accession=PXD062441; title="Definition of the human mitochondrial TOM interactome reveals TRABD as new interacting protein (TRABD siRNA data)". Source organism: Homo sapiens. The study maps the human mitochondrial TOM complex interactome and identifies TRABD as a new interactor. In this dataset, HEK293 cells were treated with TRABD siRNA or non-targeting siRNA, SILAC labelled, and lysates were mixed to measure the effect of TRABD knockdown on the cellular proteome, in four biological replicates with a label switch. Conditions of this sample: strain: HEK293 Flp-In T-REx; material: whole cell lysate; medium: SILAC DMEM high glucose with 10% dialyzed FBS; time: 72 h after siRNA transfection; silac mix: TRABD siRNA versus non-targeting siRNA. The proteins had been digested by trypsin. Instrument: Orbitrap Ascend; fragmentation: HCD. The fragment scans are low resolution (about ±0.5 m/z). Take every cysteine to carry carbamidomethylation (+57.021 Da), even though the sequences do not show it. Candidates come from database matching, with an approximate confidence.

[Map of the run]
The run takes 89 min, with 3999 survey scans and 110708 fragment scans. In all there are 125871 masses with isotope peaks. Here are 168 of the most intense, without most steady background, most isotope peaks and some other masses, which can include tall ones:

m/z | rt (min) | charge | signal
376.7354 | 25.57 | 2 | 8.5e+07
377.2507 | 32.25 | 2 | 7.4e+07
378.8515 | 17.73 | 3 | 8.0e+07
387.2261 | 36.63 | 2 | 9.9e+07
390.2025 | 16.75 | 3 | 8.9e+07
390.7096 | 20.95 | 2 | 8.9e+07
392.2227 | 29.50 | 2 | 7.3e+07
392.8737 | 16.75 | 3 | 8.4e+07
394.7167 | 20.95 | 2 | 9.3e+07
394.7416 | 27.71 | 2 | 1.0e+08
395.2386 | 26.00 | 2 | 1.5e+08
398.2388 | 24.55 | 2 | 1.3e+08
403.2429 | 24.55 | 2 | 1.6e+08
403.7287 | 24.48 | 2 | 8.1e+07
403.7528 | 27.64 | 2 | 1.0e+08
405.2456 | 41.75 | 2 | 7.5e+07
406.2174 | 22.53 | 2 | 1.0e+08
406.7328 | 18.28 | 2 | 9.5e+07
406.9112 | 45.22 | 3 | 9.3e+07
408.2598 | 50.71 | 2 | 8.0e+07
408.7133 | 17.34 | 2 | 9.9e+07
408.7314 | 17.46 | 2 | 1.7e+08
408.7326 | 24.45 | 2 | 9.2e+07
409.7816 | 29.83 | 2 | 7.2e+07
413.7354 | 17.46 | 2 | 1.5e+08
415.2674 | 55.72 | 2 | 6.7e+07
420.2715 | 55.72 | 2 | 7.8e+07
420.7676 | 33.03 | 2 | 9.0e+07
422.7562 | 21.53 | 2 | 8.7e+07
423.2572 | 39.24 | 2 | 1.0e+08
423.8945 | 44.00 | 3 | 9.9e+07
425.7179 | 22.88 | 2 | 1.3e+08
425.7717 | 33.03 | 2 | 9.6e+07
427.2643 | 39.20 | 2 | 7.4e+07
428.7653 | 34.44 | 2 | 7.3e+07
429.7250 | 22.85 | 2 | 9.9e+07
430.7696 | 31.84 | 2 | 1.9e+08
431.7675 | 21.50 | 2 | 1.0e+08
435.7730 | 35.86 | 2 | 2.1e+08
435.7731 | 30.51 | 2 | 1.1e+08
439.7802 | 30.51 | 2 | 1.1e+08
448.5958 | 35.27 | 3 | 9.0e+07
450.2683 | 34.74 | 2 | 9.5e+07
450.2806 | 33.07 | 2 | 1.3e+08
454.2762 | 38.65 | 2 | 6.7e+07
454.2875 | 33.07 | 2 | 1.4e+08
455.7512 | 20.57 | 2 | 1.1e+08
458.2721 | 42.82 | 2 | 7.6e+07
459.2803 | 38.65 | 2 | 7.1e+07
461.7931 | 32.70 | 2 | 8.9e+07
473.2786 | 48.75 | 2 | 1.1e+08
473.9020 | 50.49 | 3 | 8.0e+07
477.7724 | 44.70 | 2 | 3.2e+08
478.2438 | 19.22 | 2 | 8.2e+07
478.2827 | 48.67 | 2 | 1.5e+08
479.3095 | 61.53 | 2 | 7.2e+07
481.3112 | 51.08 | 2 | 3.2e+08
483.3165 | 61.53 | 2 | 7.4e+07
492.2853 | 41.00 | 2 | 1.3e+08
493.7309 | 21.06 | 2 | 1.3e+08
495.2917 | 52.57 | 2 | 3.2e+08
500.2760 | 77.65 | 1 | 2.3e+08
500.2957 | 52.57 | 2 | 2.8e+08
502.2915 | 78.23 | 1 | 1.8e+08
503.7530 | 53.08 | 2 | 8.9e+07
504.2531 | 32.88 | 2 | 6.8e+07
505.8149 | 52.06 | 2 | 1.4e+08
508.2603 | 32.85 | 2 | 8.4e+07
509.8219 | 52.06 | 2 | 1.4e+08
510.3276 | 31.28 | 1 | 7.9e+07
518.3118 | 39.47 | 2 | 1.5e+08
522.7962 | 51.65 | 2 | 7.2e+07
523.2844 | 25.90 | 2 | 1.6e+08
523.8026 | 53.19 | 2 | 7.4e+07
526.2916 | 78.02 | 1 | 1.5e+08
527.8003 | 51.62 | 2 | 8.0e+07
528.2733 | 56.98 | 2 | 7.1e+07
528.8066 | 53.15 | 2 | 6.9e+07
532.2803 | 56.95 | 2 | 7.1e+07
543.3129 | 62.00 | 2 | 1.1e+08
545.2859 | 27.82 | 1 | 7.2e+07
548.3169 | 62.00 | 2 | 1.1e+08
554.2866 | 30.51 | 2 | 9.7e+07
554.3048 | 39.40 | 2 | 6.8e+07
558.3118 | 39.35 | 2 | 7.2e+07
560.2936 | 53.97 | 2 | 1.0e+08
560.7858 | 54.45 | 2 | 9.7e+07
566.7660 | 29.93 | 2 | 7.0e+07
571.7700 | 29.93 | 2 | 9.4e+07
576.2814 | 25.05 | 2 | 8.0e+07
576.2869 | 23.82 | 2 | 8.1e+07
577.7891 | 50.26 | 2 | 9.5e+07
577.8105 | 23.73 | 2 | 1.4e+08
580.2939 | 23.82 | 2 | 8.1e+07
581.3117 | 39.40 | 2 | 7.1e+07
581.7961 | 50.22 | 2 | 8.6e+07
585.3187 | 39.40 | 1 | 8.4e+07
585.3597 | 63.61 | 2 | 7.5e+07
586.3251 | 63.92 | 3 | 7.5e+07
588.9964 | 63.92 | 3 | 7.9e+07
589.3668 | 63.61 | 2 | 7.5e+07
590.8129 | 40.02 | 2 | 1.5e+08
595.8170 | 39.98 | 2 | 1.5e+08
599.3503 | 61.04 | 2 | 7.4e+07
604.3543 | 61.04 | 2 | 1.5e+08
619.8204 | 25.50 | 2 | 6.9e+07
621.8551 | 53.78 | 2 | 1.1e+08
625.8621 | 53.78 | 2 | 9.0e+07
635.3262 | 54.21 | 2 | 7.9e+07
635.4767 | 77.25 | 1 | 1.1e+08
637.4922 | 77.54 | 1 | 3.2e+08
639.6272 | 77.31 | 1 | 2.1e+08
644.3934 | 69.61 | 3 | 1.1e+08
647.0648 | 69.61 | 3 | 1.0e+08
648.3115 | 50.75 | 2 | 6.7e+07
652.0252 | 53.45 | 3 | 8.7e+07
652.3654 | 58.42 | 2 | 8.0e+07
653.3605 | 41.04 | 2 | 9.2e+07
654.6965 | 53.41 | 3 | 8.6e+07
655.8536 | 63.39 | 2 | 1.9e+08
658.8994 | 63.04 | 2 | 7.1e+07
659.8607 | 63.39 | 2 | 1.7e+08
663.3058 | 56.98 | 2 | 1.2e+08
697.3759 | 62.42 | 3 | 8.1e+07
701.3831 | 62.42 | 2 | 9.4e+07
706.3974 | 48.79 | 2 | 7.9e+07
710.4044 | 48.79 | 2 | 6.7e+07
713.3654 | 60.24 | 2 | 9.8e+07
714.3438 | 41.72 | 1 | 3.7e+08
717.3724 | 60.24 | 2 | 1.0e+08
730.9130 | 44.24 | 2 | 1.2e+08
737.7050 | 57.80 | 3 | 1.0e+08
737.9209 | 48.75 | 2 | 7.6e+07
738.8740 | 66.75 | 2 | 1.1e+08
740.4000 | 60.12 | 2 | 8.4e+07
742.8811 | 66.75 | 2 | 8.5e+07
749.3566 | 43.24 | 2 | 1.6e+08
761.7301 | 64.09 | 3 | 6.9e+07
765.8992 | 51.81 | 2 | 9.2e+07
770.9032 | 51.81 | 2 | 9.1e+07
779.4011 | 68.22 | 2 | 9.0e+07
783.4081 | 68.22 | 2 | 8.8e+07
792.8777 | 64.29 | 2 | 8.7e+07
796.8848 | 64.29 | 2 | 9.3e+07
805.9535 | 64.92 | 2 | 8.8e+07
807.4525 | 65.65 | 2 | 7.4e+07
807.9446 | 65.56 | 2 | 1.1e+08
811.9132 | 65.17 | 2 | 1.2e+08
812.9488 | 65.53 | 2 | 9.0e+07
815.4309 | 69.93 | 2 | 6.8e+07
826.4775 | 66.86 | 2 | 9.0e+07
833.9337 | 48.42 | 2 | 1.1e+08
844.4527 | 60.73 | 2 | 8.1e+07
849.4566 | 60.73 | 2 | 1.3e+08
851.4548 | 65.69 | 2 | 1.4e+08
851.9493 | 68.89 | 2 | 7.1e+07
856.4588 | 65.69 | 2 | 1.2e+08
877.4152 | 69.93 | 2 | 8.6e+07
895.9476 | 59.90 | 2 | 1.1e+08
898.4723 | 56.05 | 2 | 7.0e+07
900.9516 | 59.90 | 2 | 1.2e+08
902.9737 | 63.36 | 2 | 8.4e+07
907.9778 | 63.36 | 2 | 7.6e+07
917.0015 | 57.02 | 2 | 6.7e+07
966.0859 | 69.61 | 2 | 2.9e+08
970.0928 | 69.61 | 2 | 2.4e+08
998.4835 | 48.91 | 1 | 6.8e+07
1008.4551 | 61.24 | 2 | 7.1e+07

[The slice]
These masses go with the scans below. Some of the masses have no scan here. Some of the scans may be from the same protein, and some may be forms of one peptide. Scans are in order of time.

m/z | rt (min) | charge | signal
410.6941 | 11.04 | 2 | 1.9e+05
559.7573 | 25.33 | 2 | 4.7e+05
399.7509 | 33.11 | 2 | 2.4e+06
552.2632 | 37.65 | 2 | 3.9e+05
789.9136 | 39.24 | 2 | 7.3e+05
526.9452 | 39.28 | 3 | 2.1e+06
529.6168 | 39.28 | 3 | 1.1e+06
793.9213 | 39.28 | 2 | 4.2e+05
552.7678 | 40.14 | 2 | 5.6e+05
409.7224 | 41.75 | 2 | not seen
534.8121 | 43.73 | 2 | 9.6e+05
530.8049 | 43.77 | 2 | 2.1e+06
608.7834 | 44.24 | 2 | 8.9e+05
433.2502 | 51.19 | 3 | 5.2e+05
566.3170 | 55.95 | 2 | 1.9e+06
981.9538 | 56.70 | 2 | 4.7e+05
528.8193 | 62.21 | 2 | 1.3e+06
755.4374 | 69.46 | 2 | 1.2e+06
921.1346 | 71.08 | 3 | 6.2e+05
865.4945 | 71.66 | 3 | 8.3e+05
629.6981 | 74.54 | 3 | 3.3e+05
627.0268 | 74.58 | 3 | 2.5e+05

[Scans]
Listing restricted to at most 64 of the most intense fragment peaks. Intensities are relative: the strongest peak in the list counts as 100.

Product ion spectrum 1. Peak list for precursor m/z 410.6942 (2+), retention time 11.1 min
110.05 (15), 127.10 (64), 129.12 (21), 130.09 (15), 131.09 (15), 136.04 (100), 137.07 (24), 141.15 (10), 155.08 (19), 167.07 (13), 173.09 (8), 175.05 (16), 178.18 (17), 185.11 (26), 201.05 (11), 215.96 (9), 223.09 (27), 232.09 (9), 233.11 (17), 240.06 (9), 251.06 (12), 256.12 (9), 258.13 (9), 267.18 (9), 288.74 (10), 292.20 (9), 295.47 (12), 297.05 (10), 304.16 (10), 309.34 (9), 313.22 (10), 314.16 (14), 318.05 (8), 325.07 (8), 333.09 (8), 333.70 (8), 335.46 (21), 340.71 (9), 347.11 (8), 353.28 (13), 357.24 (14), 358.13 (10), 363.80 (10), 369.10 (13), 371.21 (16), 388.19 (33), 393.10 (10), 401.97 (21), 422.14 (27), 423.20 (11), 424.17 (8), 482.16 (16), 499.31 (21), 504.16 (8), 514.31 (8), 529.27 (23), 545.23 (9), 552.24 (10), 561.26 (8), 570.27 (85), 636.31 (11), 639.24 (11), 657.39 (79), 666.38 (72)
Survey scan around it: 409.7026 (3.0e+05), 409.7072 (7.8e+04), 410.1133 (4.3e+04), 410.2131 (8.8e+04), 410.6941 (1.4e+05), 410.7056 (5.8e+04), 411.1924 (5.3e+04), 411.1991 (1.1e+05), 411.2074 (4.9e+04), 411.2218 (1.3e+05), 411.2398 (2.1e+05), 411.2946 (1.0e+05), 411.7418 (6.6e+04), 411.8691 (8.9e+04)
Peaks accounted for: 185.11 y1 | 314.16 y2 | 371.21 y3 | 499.31 y4 | 570.27 y5 | 657.39 y6 | 251.06 b2 | 636.31 b6 | 552.24 y5-18 | 233.11 b2-18 | 304.16 b3-18 | 223.09 a2 | 401.97 parent-18(2+)
Possible peptides:
1. YSAQGER[Label:13C(6)15N(4)] 99%
From: Eukaryotic translation elongation factor 1 epsilon-1 (EEF1E1, O43324)

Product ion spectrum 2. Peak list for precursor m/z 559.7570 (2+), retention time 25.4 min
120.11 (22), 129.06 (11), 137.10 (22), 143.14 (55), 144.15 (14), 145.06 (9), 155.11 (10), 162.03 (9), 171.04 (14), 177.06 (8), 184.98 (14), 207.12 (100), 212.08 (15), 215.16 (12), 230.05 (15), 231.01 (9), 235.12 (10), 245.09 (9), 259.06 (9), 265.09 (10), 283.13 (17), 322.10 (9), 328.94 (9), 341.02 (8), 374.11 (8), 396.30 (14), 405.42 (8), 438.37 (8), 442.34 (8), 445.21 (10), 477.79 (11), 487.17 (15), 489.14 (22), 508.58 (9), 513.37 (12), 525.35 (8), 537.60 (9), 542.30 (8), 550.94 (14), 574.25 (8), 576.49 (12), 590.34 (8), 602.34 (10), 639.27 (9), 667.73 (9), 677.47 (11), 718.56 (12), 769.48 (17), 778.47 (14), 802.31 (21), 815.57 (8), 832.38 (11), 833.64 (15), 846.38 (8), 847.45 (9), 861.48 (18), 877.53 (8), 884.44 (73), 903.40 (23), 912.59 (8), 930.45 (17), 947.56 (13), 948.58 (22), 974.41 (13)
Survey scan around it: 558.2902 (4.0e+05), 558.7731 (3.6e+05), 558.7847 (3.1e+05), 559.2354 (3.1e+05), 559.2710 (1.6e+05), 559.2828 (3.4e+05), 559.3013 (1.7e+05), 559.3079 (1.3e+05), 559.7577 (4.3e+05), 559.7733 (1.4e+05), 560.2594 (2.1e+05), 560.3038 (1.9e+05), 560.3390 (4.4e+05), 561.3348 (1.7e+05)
Peaks accounted for: 155.11 y1 | 283.13 y2 | 396.30 y3 | 525.35 y4 | 769.48 y6 | 884.44 y7 | 235.12 b2 | 137.10 y1-18 | 207.12 a2 | 322.10 a3 | 550.94 parent-18(2+) | 120.11 F immonium
Possible peptides:
1. SFDDEEIQK[Label:13C(6)15N(2)] 99%
From: A-kinase anchor protein 8 (AKAP8, O43823)

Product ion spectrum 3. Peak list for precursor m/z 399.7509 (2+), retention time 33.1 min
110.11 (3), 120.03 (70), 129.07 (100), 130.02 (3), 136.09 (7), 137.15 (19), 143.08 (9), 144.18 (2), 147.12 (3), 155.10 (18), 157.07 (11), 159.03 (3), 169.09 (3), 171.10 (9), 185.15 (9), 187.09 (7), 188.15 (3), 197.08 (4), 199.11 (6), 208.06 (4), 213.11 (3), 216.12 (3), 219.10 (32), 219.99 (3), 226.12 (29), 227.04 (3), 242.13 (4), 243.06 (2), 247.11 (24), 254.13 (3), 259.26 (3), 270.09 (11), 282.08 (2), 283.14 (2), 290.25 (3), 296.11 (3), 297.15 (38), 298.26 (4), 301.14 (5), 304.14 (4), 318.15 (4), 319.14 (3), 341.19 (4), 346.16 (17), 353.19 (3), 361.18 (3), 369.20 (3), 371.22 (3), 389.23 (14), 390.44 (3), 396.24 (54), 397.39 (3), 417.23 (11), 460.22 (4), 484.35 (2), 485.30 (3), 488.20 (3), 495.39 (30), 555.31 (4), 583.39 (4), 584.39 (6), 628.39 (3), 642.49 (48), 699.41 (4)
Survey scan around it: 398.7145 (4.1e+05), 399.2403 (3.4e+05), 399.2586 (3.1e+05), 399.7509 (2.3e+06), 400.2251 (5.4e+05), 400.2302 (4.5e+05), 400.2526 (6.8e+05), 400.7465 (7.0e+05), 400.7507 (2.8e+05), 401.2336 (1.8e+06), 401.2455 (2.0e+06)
Peaks accounted for: 155.10 y1 | 226.12 y2 | 297.15 y3 | 396.24 y4 | 495.39 y5 | 642.49 y6 | 157.07 b2 | 304.14 b3 | 137.15 y1-18 | 484.35 b5-18 | 555.31 b6-18 | 129.07 a2 | 120.03 F immonium | 397.39 y4 M+1
Possible peptides:
1. GVFVVAAK[Label:13C(6)15N(2)] 99%
From: 3-ketoacyl-CoA thiolase, mitochondrial (ACAA2, P42765)

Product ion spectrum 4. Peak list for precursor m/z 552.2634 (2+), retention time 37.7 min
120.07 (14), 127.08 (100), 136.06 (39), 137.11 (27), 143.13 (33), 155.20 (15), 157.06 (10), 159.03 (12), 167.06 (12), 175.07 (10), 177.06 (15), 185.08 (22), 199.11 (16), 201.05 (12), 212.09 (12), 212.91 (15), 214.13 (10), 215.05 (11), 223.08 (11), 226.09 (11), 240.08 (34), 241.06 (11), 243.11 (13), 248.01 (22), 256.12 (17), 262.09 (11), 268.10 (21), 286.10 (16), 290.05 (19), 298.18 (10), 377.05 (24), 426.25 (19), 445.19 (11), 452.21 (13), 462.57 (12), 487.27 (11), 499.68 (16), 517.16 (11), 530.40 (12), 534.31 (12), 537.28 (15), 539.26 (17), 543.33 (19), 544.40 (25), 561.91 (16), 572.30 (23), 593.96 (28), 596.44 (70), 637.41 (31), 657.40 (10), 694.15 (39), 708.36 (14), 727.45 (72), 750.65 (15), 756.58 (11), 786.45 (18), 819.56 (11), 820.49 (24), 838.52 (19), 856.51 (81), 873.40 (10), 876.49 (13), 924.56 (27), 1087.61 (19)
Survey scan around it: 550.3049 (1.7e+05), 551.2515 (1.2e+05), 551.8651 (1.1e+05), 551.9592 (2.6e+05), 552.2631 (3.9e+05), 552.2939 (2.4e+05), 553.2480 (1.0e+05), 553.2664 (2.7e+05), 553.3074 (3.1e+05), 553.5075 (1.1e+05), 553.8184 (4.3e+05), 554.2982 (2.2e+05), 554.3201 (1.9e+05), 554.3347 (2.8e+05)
Peaks accounted for: 185.08 y1 | 298.18 y2 | 426.25 y3 | 539.26 y4 | 596.44 y5 | 727.45 y6 | 856.51 y7 | 248.01 b2 | 377.05 b3 | 167.06 y1-18 | 543.33 parent-18(2+)
Possible peptides:
1. SCEMGLQLR[Label:13C(6)15N(4)] 99%
From: Exosome complex component RRP41 (EXOSC4, Q9NPD3)

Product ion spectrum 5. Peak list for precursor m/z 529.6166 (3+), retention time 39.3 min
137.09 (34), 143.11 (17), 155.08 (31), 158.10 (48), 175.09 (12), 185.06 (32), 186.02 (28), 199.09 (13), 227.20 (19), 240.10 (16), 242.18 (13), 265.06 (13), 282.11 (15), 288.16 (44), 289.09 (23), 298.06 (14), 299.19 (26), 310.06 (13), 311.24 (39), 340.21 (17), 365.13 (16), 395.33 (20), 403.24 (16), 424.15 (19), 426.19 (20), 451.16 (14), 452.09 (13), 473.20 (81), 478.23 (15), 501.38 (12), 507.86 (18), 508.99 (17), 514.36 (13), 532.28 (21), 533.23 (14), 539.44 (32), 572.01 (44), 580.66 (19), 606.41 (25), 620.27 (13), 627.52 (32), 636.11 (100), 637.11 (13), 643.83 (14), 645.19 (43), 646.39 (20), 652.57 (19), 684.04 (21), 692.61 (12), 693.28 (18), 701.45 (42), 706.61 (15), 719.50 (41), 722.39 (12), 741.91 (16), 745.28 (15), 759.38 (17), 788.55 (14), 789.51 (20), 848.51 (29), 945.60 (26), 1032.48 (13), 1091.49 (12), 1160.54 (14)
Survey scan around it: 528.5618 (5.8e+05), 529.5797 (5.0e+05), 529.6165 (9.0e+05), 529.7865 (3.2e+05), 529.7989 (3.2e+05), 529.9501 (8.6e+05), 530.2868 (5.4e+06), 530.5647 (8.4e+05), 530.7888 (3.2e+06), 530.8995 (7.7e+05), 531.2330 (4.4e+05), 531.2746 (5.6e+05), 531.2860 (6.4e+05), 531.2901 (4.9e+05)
Peaks accounted for: 155.08 y1 | 311.24 y3 | 426.19 y4 | 539.44 y5 | 789.51 y7 | 395.33 y7(2+) | 1032.48 y9 | 1160.54 y10 | 645.19 y11(2+) | 701.45 y12(2+) | 299.19 b3 | 137.09 y1-18 | 282.11 b3-17 | 158.10 a2
Possible peptides:
1. NALQQENHIIDGVK[Label:13C(6)15N(2)] 99%
From: SRA stem-loop-interacting RNA-binding protein, mitochondrial (SLIRP, Q9GZT3)

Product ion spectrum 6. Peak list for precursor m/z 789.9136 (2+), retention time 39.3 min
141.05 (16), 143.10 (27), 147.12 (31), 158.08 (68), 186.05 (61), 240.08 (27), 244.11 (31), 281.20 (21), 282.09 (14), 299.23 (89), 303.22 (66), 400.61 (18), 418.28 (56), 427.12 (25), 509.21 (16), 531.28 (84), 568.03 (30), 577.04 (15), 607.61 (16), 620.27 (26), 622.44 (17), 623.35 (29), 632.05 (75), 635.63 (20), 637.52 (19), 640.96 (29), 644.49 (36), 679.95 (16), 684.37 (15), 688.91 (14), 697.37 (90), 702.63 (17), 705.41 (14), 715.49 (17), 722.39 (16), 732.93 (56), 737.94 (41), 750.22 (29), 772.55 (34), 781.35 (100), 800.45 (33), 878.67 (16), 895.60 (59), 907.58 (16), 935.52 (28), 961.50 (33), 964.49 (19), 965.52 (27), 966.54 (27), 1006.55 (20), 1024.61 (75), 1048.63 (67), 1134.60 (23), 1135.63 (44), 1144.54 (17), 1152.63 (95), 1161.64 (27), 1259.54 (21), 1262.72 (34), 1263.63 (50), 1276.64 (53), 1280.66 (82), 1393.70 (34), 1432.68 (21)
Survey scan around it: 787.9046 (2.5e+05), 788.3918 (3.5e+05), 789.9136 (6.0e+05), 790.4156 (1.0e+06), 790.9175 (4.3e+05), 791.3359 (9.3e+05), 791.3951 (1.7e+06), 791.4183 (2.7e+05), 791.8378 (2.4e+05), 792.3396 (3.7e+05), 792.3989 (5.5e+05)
Compared with scan 5, this peptide measures about 8.02 Da lighter. The peaks in common include scan 5's b3. Moved by the same mass: scan 5's y1 to 147.12, y3 to 303.22, y4 to 418.28, y5 to 531.28, y9 to 1024.61.
Peaks accounted for: 147.12 y1 | 303.22 y3 | 418.28 y4 | 531.28 y5 | 644.49 y6 | 895.60 y8 | 1024.61 y9 | 1152.63 y10 | 577.04 y10(2+) | 1280.66 y11 | 640.96 y11(2+) | 1393.70 y12 | 697.37 y12(2+) | 732.93 y13(2+) | 186.05 b2 | 299.23 b3 | 427.12 b4 | 684.37 b6 | 935.52 b8 | 1048.63 b9 | 1161.64 b10 | 1276.64 b11 | 1432.68 b13 | 1006.55 y9-18 | 1134.60 y10-18 | 281.20 b3-18 | 1144.54 b10-17 | 1259.54 b11-17 | 158.08 a2
Possible peptides:
1. NALQQENHIIDGVK 99%
From: SRA stem-loop-interacting RNA-binding protein, mitochondrial (SLIRP, Q9GZT3)

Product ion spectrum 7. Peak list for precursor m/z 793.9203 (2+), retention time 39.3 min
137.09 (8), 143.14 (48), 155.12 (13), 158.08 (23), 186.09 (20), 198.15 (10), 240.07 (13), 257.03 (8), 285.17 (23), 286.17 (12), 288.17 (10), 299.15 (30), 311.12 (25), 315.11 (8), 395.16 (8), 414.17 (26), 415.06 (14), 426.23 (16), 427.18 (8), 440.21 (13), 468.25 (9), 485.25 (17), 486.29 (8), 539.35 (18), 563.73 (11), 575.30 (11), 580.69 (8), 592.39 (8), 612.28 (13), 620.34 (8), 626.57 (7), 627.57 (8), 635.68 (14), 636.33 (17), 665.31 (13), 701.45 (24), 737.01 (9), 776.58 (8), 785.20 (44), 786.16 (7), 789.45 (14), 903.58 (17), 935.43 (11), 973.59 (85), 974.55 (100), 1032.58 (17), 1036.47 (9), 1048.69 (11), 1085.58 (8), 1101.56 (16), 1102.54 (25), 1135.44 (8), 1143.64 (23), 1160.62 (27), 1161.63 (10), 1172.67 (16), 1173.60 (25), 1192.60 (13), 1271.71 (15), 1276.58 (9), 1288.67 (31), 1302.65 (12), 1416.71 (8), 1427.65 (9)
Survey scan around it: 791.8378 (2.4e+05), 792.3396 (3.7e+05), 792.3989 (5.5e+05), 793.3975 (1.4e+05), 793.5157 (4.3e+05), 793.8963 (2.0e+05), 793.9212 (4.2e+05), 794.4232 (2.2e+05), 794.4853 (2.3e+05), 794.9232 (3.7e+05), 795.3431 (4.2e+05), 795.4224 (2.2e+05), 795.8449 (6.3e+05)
The same neutral mass as scan 5, in a different charge state and at about the same time. Shared peaks include that scan's y3, y4, y5, y7, y7(2+), y9, y10 and y12(2+).
Peaks accounted for: 155.12 y1 | 311.12 y3 | 426.23 y4 | 539.35 y5 | 789.45 y7 | 395.16 y7(2+) | 903.58 y8 | 1032.58 y9 | 1160.62 y10 | 1288.67 y11 | 701.45 y12(2+) | 737.01 y13(2+) | 186.09 b2 | 299.15 b3 | 427.18 b4 | 935.43 b8 | 468.25 b8(2+) | 1276.58 b11 | 137.09 y1-18 | 158.08 a2 | 1143.64 b10-18 or y10-17 | 785.20 parent-18(2+)
Possible peptides:
1. NALQQENHIIDGVK[Label:13C(6)15N(2)] 99%
From: SRA stem-loop-interacting RNA-binding protein, mitochondrial (SLIRP, Q9GZT3)

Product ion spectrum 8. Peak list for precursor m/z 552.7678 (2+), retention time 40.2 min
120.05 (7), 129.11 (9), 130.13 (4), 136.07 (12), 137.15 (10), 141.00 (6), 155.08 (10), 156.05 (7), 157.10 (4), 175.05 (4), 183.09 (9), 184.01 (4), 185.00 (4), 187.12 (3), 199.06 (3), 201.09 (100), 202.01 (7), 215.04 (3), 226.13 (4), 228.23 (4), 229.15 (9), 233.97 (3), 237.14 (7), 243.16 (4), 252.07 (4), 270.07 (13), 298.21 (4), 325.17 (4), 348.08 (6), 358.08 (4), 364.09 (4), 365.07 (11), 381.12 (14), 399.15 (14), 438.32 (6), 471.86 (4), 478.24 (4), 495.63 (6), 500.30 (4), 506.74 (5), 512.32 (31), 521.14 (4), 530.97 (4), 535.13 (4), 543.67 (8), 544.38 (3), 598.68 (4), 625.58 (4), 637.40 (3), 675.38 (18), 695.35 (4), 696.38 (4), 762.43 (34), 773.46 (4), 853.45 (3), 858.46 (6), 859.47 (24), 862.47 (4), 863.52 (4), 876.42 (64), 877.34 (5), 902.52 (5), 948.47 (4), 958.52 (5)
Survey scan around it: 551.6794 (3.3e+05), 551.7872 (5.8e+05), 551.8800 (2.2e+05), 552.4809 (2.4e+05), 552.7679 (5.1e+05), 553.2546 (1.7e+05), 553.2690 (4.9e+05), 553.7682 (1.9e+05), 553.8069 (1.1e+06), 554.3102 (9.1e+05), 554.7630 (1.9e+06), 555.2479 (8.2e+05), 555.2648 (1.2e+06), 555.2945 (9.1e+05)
Peaks accounted for: 155.08 y1 | 270.07 y2 | 399.15 y3 | 512.32 y4 | 675.38 y5 | 762.43 y6 | 876.42 y7 | 229.15 b2 | 252.07 y2-18 | 381.12 y3-18 | 858.46 y7-18 | 859.47 y7-17 | 325.17 b3-18 | 201.09 a2 | 543.67 parent-18(2+) | 136.07 Y immonium | 877.34 y7 M+1
Possible peptides:
1. DLNSYLEDK[Label:13C(6)15N(2)] 99%
From: Eukaryotic translation elongation factor 1 epsilon-1 (EEF1E1, O43324)

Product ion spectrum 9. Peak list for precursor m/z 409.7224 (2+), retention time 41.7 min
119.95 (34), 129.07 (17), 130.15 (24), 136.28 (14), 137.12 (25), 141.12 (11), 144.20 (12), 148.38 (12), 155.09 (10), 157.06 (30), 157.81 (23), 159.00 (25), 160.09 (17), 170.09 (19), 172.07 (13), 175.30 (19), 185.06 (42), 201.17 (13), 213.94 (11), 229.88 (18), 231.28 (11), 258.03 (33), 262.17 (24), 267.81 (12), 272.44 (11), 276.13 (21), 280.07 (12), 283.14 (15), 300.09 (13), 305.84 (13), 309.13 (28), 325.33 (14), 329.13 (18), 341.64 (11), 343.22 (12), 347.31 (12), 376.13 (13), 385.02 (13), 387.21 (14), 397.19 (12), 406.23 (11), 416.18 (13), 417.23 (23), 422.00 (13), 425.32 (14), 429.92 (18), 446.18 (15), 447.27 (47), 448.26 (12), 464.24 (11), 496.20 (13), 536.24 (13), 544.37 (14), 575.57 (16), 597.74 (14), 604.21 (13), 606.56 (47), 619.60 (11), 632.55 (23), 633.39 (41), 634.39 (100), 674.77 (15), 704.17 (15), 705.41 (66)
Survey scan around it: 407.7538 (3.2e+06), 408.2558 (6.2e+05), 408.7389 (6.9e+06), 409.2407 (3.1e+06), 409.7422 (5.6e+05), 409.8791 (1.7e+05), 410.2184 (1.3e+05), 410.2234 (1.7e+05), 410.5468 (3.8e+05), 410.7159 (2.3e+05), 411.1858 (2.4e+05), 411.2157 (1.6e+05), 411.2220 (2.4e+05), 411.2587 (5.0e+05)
Peaks accounted for: 634.39 y6 | 705.41 y7 | 343.22 b4 | 185.06 y1 or b2
Possible peptides:
1. LASAYGAR[Label:13C(6)15N(4)] 95%
From: Galectin-3-binding protein (LGALS3BP, Q08380)

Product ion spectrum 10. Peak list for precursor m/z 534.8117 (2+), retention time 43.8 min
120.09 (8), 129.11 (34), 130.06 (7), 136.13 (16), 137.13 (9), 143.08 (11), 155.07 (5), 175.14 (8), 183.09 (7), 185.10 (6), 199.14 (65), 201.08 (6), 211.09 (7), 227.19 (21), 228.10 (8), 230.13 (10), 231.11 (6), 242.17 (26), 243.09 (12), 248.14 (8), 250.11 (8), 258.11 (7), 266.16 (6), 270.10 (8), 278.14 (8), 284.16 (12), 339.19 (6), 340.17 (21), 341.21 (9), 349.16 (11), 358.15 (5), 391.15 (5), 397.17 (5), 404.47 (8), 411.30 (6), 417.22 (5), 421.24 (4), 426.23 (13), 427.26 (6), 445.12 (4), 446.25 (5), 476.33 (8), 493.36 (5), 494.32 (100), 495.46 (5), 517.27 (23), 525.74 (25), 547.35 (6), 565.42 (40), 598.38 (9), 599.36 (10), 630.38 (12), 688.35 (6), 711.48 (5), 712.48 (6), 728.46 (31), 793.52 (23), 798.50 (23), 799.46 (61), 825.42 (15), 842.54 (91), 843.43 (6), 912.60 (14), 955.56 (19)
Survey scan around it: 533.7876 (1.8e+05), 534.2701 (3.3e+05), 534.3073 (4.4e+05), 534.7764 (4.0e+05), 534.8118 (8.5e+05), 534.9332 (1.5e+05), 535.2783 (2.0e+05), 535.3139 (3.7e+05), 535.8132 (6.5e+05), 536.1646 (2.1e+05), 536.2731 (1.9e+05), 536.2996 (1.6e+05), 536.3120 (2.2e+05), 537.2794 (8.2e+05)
Peaks accounted for: 155.07 y1 | 284.16 y2 | 397.17 y3 | 494.32 y4 | 565.42 y5 | 728.46 y6 | 842.54 y7 | 955.56 y8 | 227.19 b2 | 341.21 b3 | 266.16 y2-18 | 711.48 y6-17 | 825.42 y7-17 | 199.14 a2 | 476.33 y4-18 or a4 | 525.74 parent-18(2+) | 136.13 Y immonium | 495.46 y4 M+1 | 843.43 y7 M+1
Possible peptides:
1. LLNYAPLEK[Label:13C(6)15N(2)] 99%
From: DNA-directed RNA polymerases I, II, and III subunit RPABC5 (POLR2L, P62875)

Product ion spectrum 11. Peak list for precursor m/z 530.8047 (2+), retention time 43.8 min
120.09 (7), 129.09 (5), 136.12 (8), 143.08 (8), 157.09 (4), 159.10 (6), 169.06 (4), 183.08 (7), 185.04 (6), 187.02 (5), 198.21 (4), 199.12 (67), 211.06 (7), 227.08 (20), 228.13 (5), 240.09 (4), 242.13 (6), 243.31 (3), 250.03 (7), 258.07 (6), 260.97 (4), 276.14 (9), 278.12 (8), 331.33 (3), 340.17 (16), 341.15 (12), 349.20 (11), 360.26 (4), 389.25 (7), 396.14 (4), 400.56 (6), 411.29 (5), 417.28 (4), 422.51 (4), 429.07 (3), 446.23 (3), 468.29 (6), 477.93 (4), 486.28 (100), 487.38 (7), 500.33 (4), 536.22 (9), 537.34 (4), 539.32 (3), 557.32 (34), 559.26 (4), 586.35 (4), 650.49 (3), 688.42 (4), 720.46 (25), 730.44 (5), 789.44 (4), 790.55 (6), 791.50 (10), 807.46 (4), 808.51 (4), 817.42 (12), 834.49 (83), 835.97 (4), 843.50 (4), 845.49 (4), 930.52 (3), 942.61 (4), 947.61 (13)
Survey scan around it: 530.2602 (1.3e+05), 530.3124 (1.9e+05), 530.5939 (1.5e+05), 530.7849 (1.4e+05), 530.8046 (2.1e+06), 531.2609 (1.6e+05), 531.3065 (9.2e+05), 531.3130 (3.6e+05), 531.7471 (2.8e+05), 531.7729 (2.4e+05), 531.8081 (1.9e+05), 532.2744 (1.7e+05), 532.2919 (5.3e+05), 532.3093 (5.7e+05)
Against scan 10, the neutral mass is about 8.01 Da lighter. Recurring here: that scan's b2. Moved by the same mass: scan 10's y2 to 276.14, y3 to 389.25, y4 to 486.28, y5 to 557.32, y6 to 720.46.
Peaks accounted for: 276.14 y2 | 389.25 y3 | 486.28 y4 | 557.32 y5 | 720.46 y6 | 834.49 y7 | 947.61 y8 | 227.08 b2 | 129.09 y1-18 | 258.07 y2-18 | 468.29 y4-18 | 539.32 y5-18 | 817.42 y7-17 | 930.52 y8-17 | 199.12 a2 | 136.12 Y immonium
Possible peptides:
1. LLNYAPLEK 99%
From: DNA-directed RNA polymerases I, II, and III subunit RPABC5 (POLR2L, P62875)

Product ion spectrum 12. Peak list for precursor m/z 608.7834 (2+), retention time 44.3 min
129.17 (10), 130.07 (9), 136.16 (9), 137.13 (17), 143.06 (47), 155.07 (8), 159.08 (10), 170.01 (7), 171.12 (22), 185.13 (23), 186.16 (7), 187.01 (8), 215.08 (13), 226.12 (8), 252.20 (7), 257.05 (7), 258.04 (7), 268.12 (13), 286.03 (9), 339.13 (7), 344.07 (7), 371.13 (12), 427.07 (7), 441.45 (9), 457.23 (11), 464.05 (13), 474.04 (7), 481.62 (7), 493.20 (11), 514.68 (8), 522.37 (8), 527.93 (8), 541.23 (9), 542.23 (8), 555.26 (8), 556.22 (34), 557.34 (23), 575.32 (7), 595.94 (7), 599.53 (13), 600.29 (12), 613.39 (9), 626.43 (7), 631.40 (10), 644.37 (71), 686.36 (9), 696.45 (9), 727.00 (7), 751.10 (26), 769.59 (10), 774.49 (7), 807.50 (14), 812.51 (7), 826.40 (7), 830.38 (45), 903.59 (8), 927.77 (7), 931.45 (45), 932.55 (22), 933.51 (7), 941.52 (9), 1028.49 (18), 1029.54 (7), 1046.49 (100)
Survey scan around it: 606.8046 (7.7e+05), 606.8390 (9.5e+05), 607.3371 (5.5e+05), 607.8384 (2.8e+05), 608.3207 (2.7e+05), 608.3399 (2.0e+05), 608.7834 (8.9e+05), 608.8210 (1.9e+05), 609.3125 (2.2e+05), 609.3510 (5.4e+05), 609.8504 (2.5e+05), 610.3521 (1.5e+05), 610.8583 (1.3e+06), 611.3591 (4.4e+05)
Peaks accounted for: 185.13 y1 | 371.13 y3 | 644.37 y5 | 830.38 y6 | 931.45 y7 | 1046.49 y8 | 171.12 b2 | 286.03 b3 | 626.43 y5-18 | 812.51 y6-18 | 457.23 y7-18(2+) | 1028.49 y8-18 | 268.12 b3-18 | 555.26 b5-18 | 143.06 a2 | 258.04 a3 | 159.08 W immonium | 932.55 y7 M+1
Possible peptides:
1. AVDTWSWGER[Label:13C(6)15N(4)] 99%
From: Galectin-3-binding protein (LGALS3BP, Q08380)

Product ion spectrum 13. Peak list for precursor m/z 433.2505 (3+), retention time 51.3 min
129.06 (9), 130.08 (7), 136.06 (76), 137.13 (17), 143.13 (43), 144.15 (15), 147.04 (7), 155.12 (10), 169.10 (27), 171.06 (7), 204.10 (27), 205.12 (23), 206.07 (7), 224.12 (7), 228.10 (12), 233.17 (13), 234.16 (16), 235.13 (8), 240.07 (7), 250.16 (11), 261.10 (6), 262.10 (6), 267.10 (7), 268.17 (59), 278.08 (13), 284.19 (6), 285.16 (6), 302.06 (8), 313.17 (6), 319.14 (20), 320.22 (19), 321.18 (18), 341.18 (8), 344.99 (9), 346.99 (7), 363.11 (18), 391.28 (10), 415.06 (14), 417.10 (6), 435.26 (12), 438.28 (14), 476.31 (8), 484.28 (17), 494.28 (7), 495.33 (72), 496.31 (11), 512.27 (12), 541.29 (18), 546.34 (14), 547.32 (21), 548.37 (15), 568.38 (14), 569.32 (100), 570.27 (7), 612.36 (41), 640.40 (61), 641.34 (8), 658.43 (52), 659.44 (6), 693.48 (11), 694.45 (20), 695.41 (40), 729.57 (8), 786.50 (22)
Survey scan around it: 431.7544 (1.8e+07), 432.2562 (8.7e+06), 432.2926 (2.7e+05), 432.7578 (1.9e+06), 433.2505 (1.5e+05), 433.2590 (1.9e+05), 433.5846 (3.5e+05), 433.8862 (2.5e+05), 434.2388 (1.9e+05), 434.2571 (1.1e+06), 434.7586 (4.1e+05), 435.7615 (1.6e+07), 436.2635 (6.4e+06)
Peaks accounted for: 155.12 y1 | 438.28 y4 | 495.33 y5 | 658.43 y6 | 729.57 y7 | 786.50 y8 | 512.27 b4 | 569.32 b5 | 640.40 b6 | 494.28 b4-18 | 484.28 a4 | 541.29 a5 | 250.16 b2-18 or y2-18 | 268.17 b2 or y2 | 136.06 Y immonium | 496.31 y5 M+1 | 570.27 b5 M+1 | 641.34 b6 M+1 | 659.44 y6 M+1
Possible peptides:
1. R[Label:13C(6)15N(4)]TPFGAYGGLLK[Label:13C(6)15N(2)] 99%
From: 3-ketoacyl-CoA thiolase, mitochondrial (ACAA2, P42765)

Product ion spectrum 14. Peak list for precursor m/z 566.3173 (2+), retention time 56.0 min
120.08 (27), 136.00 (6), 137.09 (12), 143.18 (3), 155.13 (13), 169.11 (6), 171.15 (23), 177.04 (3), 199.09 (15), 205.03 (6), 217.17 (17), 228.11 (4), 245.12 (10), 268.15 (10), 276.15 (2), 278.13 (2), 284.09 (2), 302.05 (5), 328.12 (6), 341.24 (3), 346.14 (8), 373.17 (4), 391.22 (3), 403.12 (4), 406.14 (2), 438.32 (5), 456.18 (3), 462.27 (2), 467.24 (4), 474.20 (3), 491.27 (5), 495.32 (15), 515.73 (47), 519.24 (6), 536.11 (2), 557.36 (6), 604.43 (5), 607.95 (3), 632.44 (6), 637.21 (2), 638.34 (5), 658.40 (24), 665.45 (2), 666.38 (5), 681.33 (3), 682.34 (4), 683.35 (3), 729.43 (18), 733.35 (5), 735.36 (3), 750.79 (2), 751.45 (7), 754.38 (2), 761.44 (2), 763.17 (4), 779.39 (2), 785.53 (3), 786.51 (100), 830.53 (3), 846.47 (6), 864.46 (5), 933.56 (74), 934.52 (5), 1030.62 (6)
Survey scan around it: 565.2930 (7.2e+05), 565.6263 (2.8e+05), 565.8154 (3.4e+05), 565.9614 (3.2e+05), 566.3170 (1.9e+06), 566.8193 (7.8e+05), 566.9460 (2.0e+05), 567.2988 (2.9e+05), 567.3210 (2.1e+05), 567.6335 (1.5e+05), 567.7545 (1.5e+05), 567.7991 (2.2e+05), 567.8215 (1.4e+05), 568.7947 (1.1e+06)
Compared with scan 13, this peptide measures about 166.11 Da lighter. Recurring here: that scan's y1, y4, y5, y6, y7 and y8. Moved by the same mass: scan 13's b4 to 346.14 (b3 here), b5 to 403.12 (b4 here), b6 to 474.20 (b5 here).
Peaks accounted for: 155.13 y1 | 268.15 y2 | 438.32 y4 | 495.32 y5 | 658.40 y6 | 729.43 y7 | 786.51 y8 | 933.56 y9 | 467.24 y9(2+) | 1030.62 y10 | 515.73 y10(2+) | 199.09 b2 | 346.14 b3 | 403.12 b4 | 474.20 b5 | 637.21 b6 | 751.45 b8 | 864.46 b9 | 137.09 y1-18 | 328.12 b3-18 | 456.18 b5-18 | 733.35 b8-18 | 846.47 b9-18 | 171.15 a2 | 120.08 F immonium | 136.00 Y immonium | 934.52 y9 M+1
Possible peptides:
1. TPFGAYGGLLK[Label:13C(6)15N(2)] 99%
From: 3-ketoacyl-CoA thiolase, mitochondrial (ACAA2, P42765)

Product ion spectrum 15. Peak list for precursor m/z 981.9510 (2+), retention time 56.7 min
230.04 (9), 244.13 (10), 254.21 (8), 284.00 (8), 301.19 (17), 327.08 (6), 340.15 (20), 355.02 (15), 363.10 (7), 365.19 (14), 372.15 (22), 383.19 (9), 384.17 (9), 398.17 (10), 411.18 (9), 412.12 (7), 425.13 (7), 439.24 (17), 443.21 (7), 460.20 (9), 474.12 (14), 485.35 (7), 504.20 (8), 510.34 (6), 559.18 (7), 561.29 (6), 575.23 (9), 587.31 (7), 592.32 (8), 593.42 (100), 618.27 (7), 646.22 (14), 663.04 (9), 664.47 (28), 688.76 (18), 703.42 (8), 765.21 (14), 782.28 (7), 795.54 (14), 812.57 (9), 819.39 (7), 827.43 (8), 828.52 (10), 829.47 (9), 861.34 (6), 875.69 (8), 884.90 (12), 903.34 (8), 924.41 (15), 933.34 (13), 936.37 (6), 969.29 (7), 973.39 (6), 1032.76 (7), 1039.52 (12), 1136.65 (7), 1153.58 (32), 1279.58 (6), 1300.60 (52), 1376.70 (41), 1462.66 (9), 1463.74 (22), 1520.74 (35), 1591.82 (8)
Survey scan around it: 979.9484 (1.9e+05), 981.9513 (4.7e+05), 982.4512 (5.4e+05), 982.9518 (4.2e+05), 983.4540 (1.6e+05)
Peaks accounted for: 254.21 y2 | 383.19 y3 | 593.42 y5 | 664.47 y6 | 795.54 y7 | 1039.52 y9 | 1153.58 y10 | 1300.60 y11 | 1463.74 y12 | 1520.74 y13 | 1591.82 y14 | 372.15 b4 | 443.21 b5 | 924.41 b9 | 365.19 y3-18 | 1136.65 y10-17 | 355.02 b4-17 | 425.13 b5-18 | 646.22 b7-17 | 782.28 a8
Possible peptides:
1. AANDAGYFNDEMAPIEVK[Label:13C(6)15N(2)] 99%
From: 3-ketoacyl-CoA thiolase, mitochondrial (ACAA2, P42765)

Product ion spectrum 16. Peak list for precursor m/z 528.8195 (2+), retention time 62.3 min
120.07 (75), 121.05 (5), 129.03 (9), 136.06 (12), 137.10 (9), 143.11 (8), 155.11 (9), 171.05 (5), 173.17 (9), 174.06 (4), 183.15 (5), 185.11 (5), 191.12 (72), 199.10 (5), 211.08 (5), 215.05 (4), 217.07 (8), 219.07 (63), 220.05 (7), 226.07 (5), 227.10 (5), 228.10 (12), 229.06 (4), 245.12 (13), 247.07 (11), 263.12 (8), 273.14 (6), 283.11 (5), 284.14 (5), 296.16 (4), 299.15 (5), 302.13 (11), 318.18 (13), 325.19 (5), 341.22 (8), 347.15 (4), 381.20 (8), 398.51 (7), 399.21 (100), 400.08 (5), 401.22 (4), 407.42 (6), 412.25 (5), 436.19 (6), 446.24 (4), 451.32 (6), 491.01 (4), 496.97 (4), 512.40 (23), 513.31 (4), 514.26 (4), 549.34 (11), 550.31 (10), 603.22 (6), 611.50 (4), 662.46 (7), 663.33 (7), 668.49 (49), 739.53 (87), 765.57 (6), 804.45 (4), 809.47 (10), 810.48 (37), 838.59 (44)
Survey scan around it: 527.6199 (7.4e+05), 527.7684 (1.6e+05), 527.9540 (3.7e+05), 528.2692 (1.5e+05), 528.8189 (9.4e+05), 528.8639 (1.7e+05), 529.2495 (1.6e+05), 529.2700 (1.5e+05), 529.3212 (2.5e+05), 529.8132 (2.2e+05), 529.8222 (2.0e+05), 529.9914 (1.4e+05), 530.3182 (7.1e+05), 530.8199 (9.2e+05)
Peaks accounted for: 155.11 y1 | 302.13 y2 | 399.21 y3 | 512.40 y4 | 611.50 y5 | 668.49 y6 | 739.53 y7 | 838.59 y8 | 219.07 b2 | 318.18 b3 | 446.24 b5 | 381.20 y3-18 | 191.12 a2 | 120.07 F immonium | 400.08 y3 M+1 | 513.31 y4 M+1
Possible peptides:
1. AFVAGVLPFK[Label:13C(6)15N(2)] 99%
From: RNA 3'-terminal phosphate cyclase (RTCA, O00442)

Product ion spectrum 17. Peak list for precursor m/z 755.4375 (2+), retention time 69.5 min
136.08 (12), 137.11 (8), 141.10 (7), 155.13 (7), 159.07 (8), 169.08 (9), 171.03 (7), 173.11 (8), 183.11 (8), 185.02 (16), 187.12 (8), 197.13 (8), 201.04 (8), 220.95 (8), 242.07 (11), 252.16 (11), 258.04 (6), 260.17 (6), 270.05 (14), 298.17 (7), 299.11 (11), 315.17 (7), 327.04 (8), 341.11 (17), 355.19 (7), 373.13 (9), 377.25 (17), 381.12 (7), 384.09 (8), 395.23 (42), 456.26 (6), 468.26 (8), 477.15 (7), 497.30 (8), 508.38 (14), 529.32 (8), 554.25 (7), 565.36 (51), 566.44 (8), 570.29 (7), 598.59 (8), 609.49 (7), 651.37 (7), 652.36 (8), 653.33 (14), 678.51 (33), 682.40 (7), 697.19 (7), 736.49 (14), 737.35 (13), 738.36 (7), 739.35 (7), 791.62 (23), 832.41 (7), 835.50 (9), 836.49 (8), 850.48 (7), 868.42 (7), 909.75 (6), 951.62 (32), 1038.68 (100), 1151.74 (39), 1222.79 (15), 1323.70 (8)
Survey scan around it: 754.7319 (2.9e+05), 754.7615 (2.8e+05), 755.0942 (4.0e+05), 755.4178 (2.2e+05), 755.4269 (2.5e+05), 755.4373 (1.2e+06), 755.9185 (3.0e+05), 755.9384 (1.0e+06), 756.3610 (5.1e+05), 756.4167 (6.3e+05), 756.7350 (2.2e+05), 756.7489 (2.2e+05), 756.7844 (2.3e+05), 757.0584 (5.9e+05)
Peaks accounted for: 298.17 y2 | 395.23 y3 | 508.38 y4 | 565.36 y5 | 678.51 y6 | 791.62 y7 | 951.62 y8 | 1038.68 y9 | 1151.74 y10 | 1222.79 y11 | 1323.70 y12 | 187.12 b2 | 832.41 b8 | 377.25 y3-18 | 169.08 b2-18 | 270.05 b3-18 | 341.11 b4-18 | 159.07 a2 | 260.17 a3 | 566.44 y5 M+1
Possible peptides:
1. VSTALSCLLGLPLR[Label:13C(6)15N(4)] 99%
From: RNA 3'-terminal phosphate cyclase (RTCA, O00442)

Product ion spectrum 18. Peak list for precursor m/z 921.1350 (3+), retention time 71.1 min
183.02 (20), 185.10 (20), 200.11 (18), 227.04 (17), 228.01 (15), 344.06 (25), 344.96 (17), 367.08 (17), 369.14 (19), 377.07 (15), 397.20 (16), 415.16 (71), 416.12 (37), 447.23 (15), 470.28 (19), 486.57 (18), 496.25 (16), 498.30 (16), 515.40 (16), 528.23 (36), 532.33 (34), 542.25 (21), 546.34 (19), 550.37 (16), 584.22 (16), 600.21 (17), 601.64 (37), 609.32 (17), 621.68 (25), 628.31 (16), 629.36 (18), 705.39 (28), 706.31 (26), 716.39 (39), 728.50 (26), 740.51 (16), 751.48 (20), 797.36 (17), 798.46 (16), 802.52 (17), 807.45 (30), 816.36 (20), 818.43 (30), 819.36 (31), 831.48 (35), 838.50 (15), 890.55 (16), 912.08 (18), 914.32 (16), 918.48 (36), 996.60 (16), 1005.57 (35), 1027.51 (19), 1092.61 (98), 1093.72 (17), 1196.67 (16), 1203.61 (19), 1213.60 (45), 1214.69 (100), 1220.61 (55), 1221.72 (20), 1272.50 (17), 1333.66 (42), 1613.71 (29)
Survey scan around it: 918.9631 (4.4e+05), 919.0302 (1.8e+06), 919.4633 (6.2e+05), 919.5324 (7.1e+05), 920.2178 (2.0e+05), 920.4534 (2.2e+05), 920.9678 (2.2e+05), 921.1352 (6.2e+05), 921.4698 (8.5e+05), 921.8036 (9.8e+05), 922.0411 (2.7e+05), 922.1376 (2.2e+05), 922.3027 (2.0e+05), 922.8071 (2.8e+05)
Peaks accounted for: 185.10 y1 | 369.14 y3 | 532.33 y4 | 716.39 y6 | 831.48 y7 | 918.48 y8 | 1005.57 y9 | 1092.61 y10 | 1220.61 y11 | 1333.66 y12 | 802.52 y15(2+) | 728.50 b7 | 914.32 b9 | 1027.51 b10 | 515.40 y4-17 | 628.31 y5-17 | 1203.61 y11-17 | 496.25 b5-18 | 797.36 b8-18 | 1093.72 y10 M+1 | 1221.72 y11 M+1
Possible peptides:
1. VSPETVDSVIMGNVLQSSSDAIYLAR[Label:13C(6)15N(4)] 99%
From: 3-ketoacyl-CoA thiolase, mitochondrial (ACAA2, P42765)

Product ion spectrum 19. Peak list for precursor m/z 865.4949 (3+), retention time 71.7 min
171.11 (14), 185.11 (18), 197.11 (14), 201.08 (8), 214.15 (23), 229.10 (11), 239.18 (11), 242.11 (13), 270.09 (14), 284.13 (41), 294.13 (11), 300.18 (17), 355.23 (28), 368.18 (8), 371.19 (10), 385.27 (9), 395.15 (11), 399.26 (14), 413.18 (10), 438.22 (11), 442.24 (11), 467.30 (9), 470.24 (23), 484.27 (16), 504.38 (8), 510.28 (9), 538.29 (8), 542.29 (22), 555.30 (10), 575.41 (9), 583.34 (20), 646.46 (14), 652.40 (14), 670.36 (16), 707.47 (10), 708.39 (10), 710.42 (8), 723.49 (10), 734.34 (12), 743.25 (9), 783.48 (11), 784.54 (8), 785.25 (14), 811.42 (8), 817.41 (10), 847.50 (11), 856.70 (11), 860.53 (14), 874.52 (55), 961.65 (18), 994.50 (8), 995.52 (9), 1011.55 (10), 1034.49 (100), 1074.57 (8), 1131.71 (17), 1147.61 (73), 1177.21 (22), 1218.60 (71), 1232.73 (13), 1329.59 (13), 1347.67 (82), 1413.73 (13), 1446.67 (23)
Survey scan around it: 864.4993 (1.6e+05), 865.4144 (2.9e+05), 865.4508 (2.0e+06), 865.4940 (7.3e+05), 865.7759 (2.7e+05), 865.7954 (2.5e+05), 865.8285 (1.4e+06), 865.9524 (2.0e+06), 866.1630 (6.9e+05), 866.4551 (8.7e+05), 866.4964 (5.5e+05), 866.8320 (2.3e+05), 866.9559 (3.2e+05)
Peaks accounted for: 504.38 y4 | 575.41 y5 | 646.46 y6 | 860.53 y8 | 961.65 y9 | 1074.57 y10 | 1131.71 y11 | 1232.73 y12 | 1177.21 y23(2+) | 242.11 b2 | 438.22 b4 | 723.49 b14-18(2+) | 214.15 a2 | 785.25 y23(3+) or y16-18(2+)
Possible peptides:
1. QIPVLQTNNGPSLTGLTTIAAHLVK[Label:13C(6)15N(2)] 90%
From: Eukaryotic translation elongation factor 1 epsilon-1 (EEF1E1, O43324)

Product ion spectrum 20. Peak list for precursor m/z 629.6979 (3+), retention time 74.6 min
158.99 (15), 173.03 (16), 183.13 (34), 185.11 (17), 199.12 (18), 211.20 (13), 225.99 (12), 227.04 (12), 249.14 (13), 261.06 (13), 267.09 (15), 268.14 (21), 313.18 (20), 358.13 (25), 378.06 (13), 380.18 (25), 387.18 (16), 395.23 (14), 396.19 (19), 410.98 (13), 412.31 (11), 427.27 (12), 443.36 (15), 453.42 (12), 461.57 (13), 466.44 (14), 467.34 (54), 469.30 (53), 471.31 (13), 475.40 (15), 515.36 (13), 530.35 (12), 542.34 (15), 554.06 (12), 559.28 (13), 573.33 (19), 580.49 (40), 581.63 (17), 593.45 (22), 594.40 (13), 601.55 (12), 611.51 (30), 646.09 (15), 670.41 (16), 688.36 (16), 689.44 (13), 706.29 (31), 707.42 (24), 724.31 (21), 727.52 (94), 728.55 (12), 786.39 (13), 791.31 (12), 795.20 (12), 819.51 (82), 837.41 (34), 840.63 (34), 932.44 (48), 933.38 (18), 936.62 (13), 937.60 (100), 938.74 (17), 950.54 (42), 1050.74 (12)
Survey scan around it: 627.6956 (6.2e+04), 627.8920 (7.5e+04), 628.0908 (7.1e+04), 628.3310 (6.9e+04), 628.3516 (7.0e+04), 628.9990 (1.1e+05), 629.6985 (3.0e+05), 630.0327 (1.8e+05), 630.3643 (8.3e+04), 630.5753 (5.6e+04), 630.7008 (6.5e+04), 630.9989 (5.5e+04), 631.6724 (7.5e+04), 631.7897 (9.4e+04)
Peaks accounted for: 268.14 y2 | 396.19 y3 | 467.34 y4 | 580.49 y5 | 727.52 y6 | 840.63 y7 | 937.60 y8 | 469.30 y8(2+) | 1050.74 y9 | 724.31 b6 | 837.41 b7 | 950.54 b8 | 227.04 b2-17 | 706.29 b6-18 | 819.51 b7-18 | 559.28 a5 | 515.36 b9-18(2+) or y13(3+) | 581.63 y5 M+1 | 728.55 y6 M+1 | 938.74 y8 M+1
Possible peptides:
1. ENTIEHLLPLFLAQLK[Label:13C(6)15N(2)] 99%
From: Serine/threonine-protein phosphatase 2A 65 kDa regulatory subunit A beta isoform (PPP2R1B, P30154)

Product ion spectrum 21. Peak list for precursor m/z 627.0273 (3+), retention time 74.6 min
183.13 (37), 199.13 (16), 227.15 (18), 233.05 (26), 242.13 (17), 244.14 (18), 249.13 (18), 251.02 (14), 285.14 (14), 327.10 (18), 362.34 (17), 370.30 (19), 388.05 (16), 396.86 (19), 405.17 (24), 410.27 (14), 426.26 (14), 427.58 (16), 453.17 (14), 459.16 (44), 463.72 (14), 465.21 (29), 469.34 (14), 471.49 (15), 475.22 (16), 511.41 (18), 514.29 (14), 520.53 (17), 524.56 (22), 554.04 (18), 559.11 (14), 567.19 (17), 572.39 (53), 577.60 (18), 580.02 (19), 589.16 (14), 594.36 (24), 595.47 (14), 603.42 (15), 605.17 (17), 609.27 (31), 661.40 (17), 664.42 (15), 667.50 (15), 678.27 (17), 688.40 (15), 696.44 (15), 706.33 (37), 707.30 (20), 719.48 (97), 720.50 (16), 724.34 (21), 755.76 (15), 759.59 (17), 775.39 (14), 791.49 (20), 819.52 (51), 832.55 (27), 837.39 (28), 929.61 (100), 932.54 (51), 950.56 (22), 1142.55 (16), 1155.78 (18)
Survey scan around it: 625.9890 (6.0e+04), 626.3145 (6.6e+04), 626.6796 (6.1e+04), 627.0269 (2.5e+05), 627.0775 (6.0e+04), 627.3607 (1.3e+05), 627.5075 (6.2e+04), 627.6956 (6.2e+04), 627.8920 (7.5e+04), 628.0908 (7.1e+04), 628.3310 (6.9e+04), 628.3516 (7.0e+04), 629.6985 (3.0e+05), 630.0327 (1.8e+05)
Against scan 20, the neutral mass is about 8.01 Da lighter. The peaks in common include scan 20's b6, b7 and b8. Moved by the same mass: scan 20's y4 to 459.16, y5 to 572.39, y6 to 719.48, y7 to 832.55, y8 to 929.61.
Peaks accounted for: 459.16 y4 | 572.39 y5 | 719.48 y6 | 832.55 y7 | 929.61 y8 | 1155.78 y10 | 244.14 b2 | 724.34 b6 | 837.39 b7 | 950.56 b8 | 524.56 b9(2+) | 370.30 y3-18 | 327.10 b3-18 | 706.33 b6-18 | 932.54 b8-18 | 720.50 y6 M+1
Possible peptides:
1. ENTIEHLLPLFLAQLK 99%
From: Serine/threonine-protein phosphatase 2A 65 kDa regulatory subunit A beta isoform (PPP2R1B, P30154)

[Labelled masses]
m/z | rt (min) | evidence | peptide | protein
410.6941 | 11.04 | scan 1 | YSAQGER[Label:13C(6)15N(4)] | EEF1E1
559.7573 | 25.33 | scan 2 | SFDDEEIQK[Label:13C(6)15N(2)] | AKAP8
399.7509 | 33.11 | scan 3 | GVFVVAAK[Label:13C(6)15N(2)] | ACAA2
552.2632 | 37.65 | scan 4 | SCEMGLQLR[Label:13C(6)15N(4)] | EXOSC4
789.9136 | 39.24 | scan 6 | NALQQENHIIDGVK | SLIRP
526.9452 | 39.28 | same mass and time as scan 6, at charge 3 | NALQQENHIIDGVK | SLIRP
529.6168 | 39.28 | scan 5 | NALQQENHIIDGVK[Label:13C(6)15N(2)] | SLIRP
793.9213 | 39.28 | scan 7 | NALQQENHIIDGVK[Label:13C(6)15N(2)] | SLIRP
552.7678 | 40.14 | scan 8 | DLNSYLEDK[Label:13C(6)15N(2)] | EEF1E1
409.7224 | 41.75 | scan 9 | LASAYGAR[Label:13C(6)15N(4)] | LGALS3BP
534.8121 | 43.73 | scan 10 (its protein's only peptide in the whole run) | LLNYAPLEK[Label:13C(6)15N(2)] | POLR2L (rests on one peptide)
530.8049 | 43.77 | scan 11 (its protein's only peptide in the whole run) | LLNYAPLEK | POLR2L (rests on one peptide)
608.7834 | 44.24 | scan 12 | AVDTWSWGER[Label:13C(6)15N(4)] | LGALS3BP
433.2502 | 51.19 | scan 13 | R[Label:13C(6)15N(4)]TPFGAYGGLLK[Label:13C(6)15N(2)] | ACAA2
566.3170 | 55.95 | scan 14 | TPFGAYGGLLK[Label:13C(6)15N(2)] | ACAA2
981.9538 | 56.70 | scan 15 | AANDAGYFNDEMAPIEVK[Label:13C(6)15N(2)] | ACAA2
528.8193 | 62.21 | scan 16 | AFVAGVLPFK[Label:13C(6)15N(2)] | RTCA
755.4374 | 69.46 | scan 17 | VSTALSCLLGLPLR[Label:13C(6)15N(4)] | RTCA
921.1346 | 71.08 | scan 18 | VSPETVDSVIMGNVLQSSSDAIYLAR[Label:13C(6)15N(4)] | ACAA2
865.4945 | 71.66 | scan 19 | QIPVLQTNNGPSLTGLTTIAAHLVK[Label:13C(6)15N(2)] | EEF1E1
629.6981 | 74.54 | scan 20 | ENTIEHLLPLFLAQLK[Label:13C(6)15N(2)] | PPP2R1B
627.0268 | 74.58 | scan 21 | ENTIEHLLPLFLAQLK | PPP2R1B

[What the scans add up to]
- Scans 1, 8 and 19: 3 peptides of Eukaryotic translation elongation factor 1 epsilon-1 (EEF1E1, O43324). These scans cover residues 22-53 and 97-105 of its 174 residues.
- Scans 3, 13, 14, 15 and 18: 5 peptides of 3-ketoacyl-CoA thiolase, mitochondrial (ACAA2, P42765). These scans cover residues 6-25, 46-71 and 192-209 of its 397 residues.
- Scans 9 and 12: 2 peptides of Galectin-3-binding protein (LGALS3BP, Q08380). These scans cover residues 230-237 and 324-333 of its 585 residues.
- Scans 16 and 17: 2 peptides of RNA 3'-terminal phosphate cyclase (RTCA, O00442). These scans cover residues 22-35 and 196-205 of its 366 residues.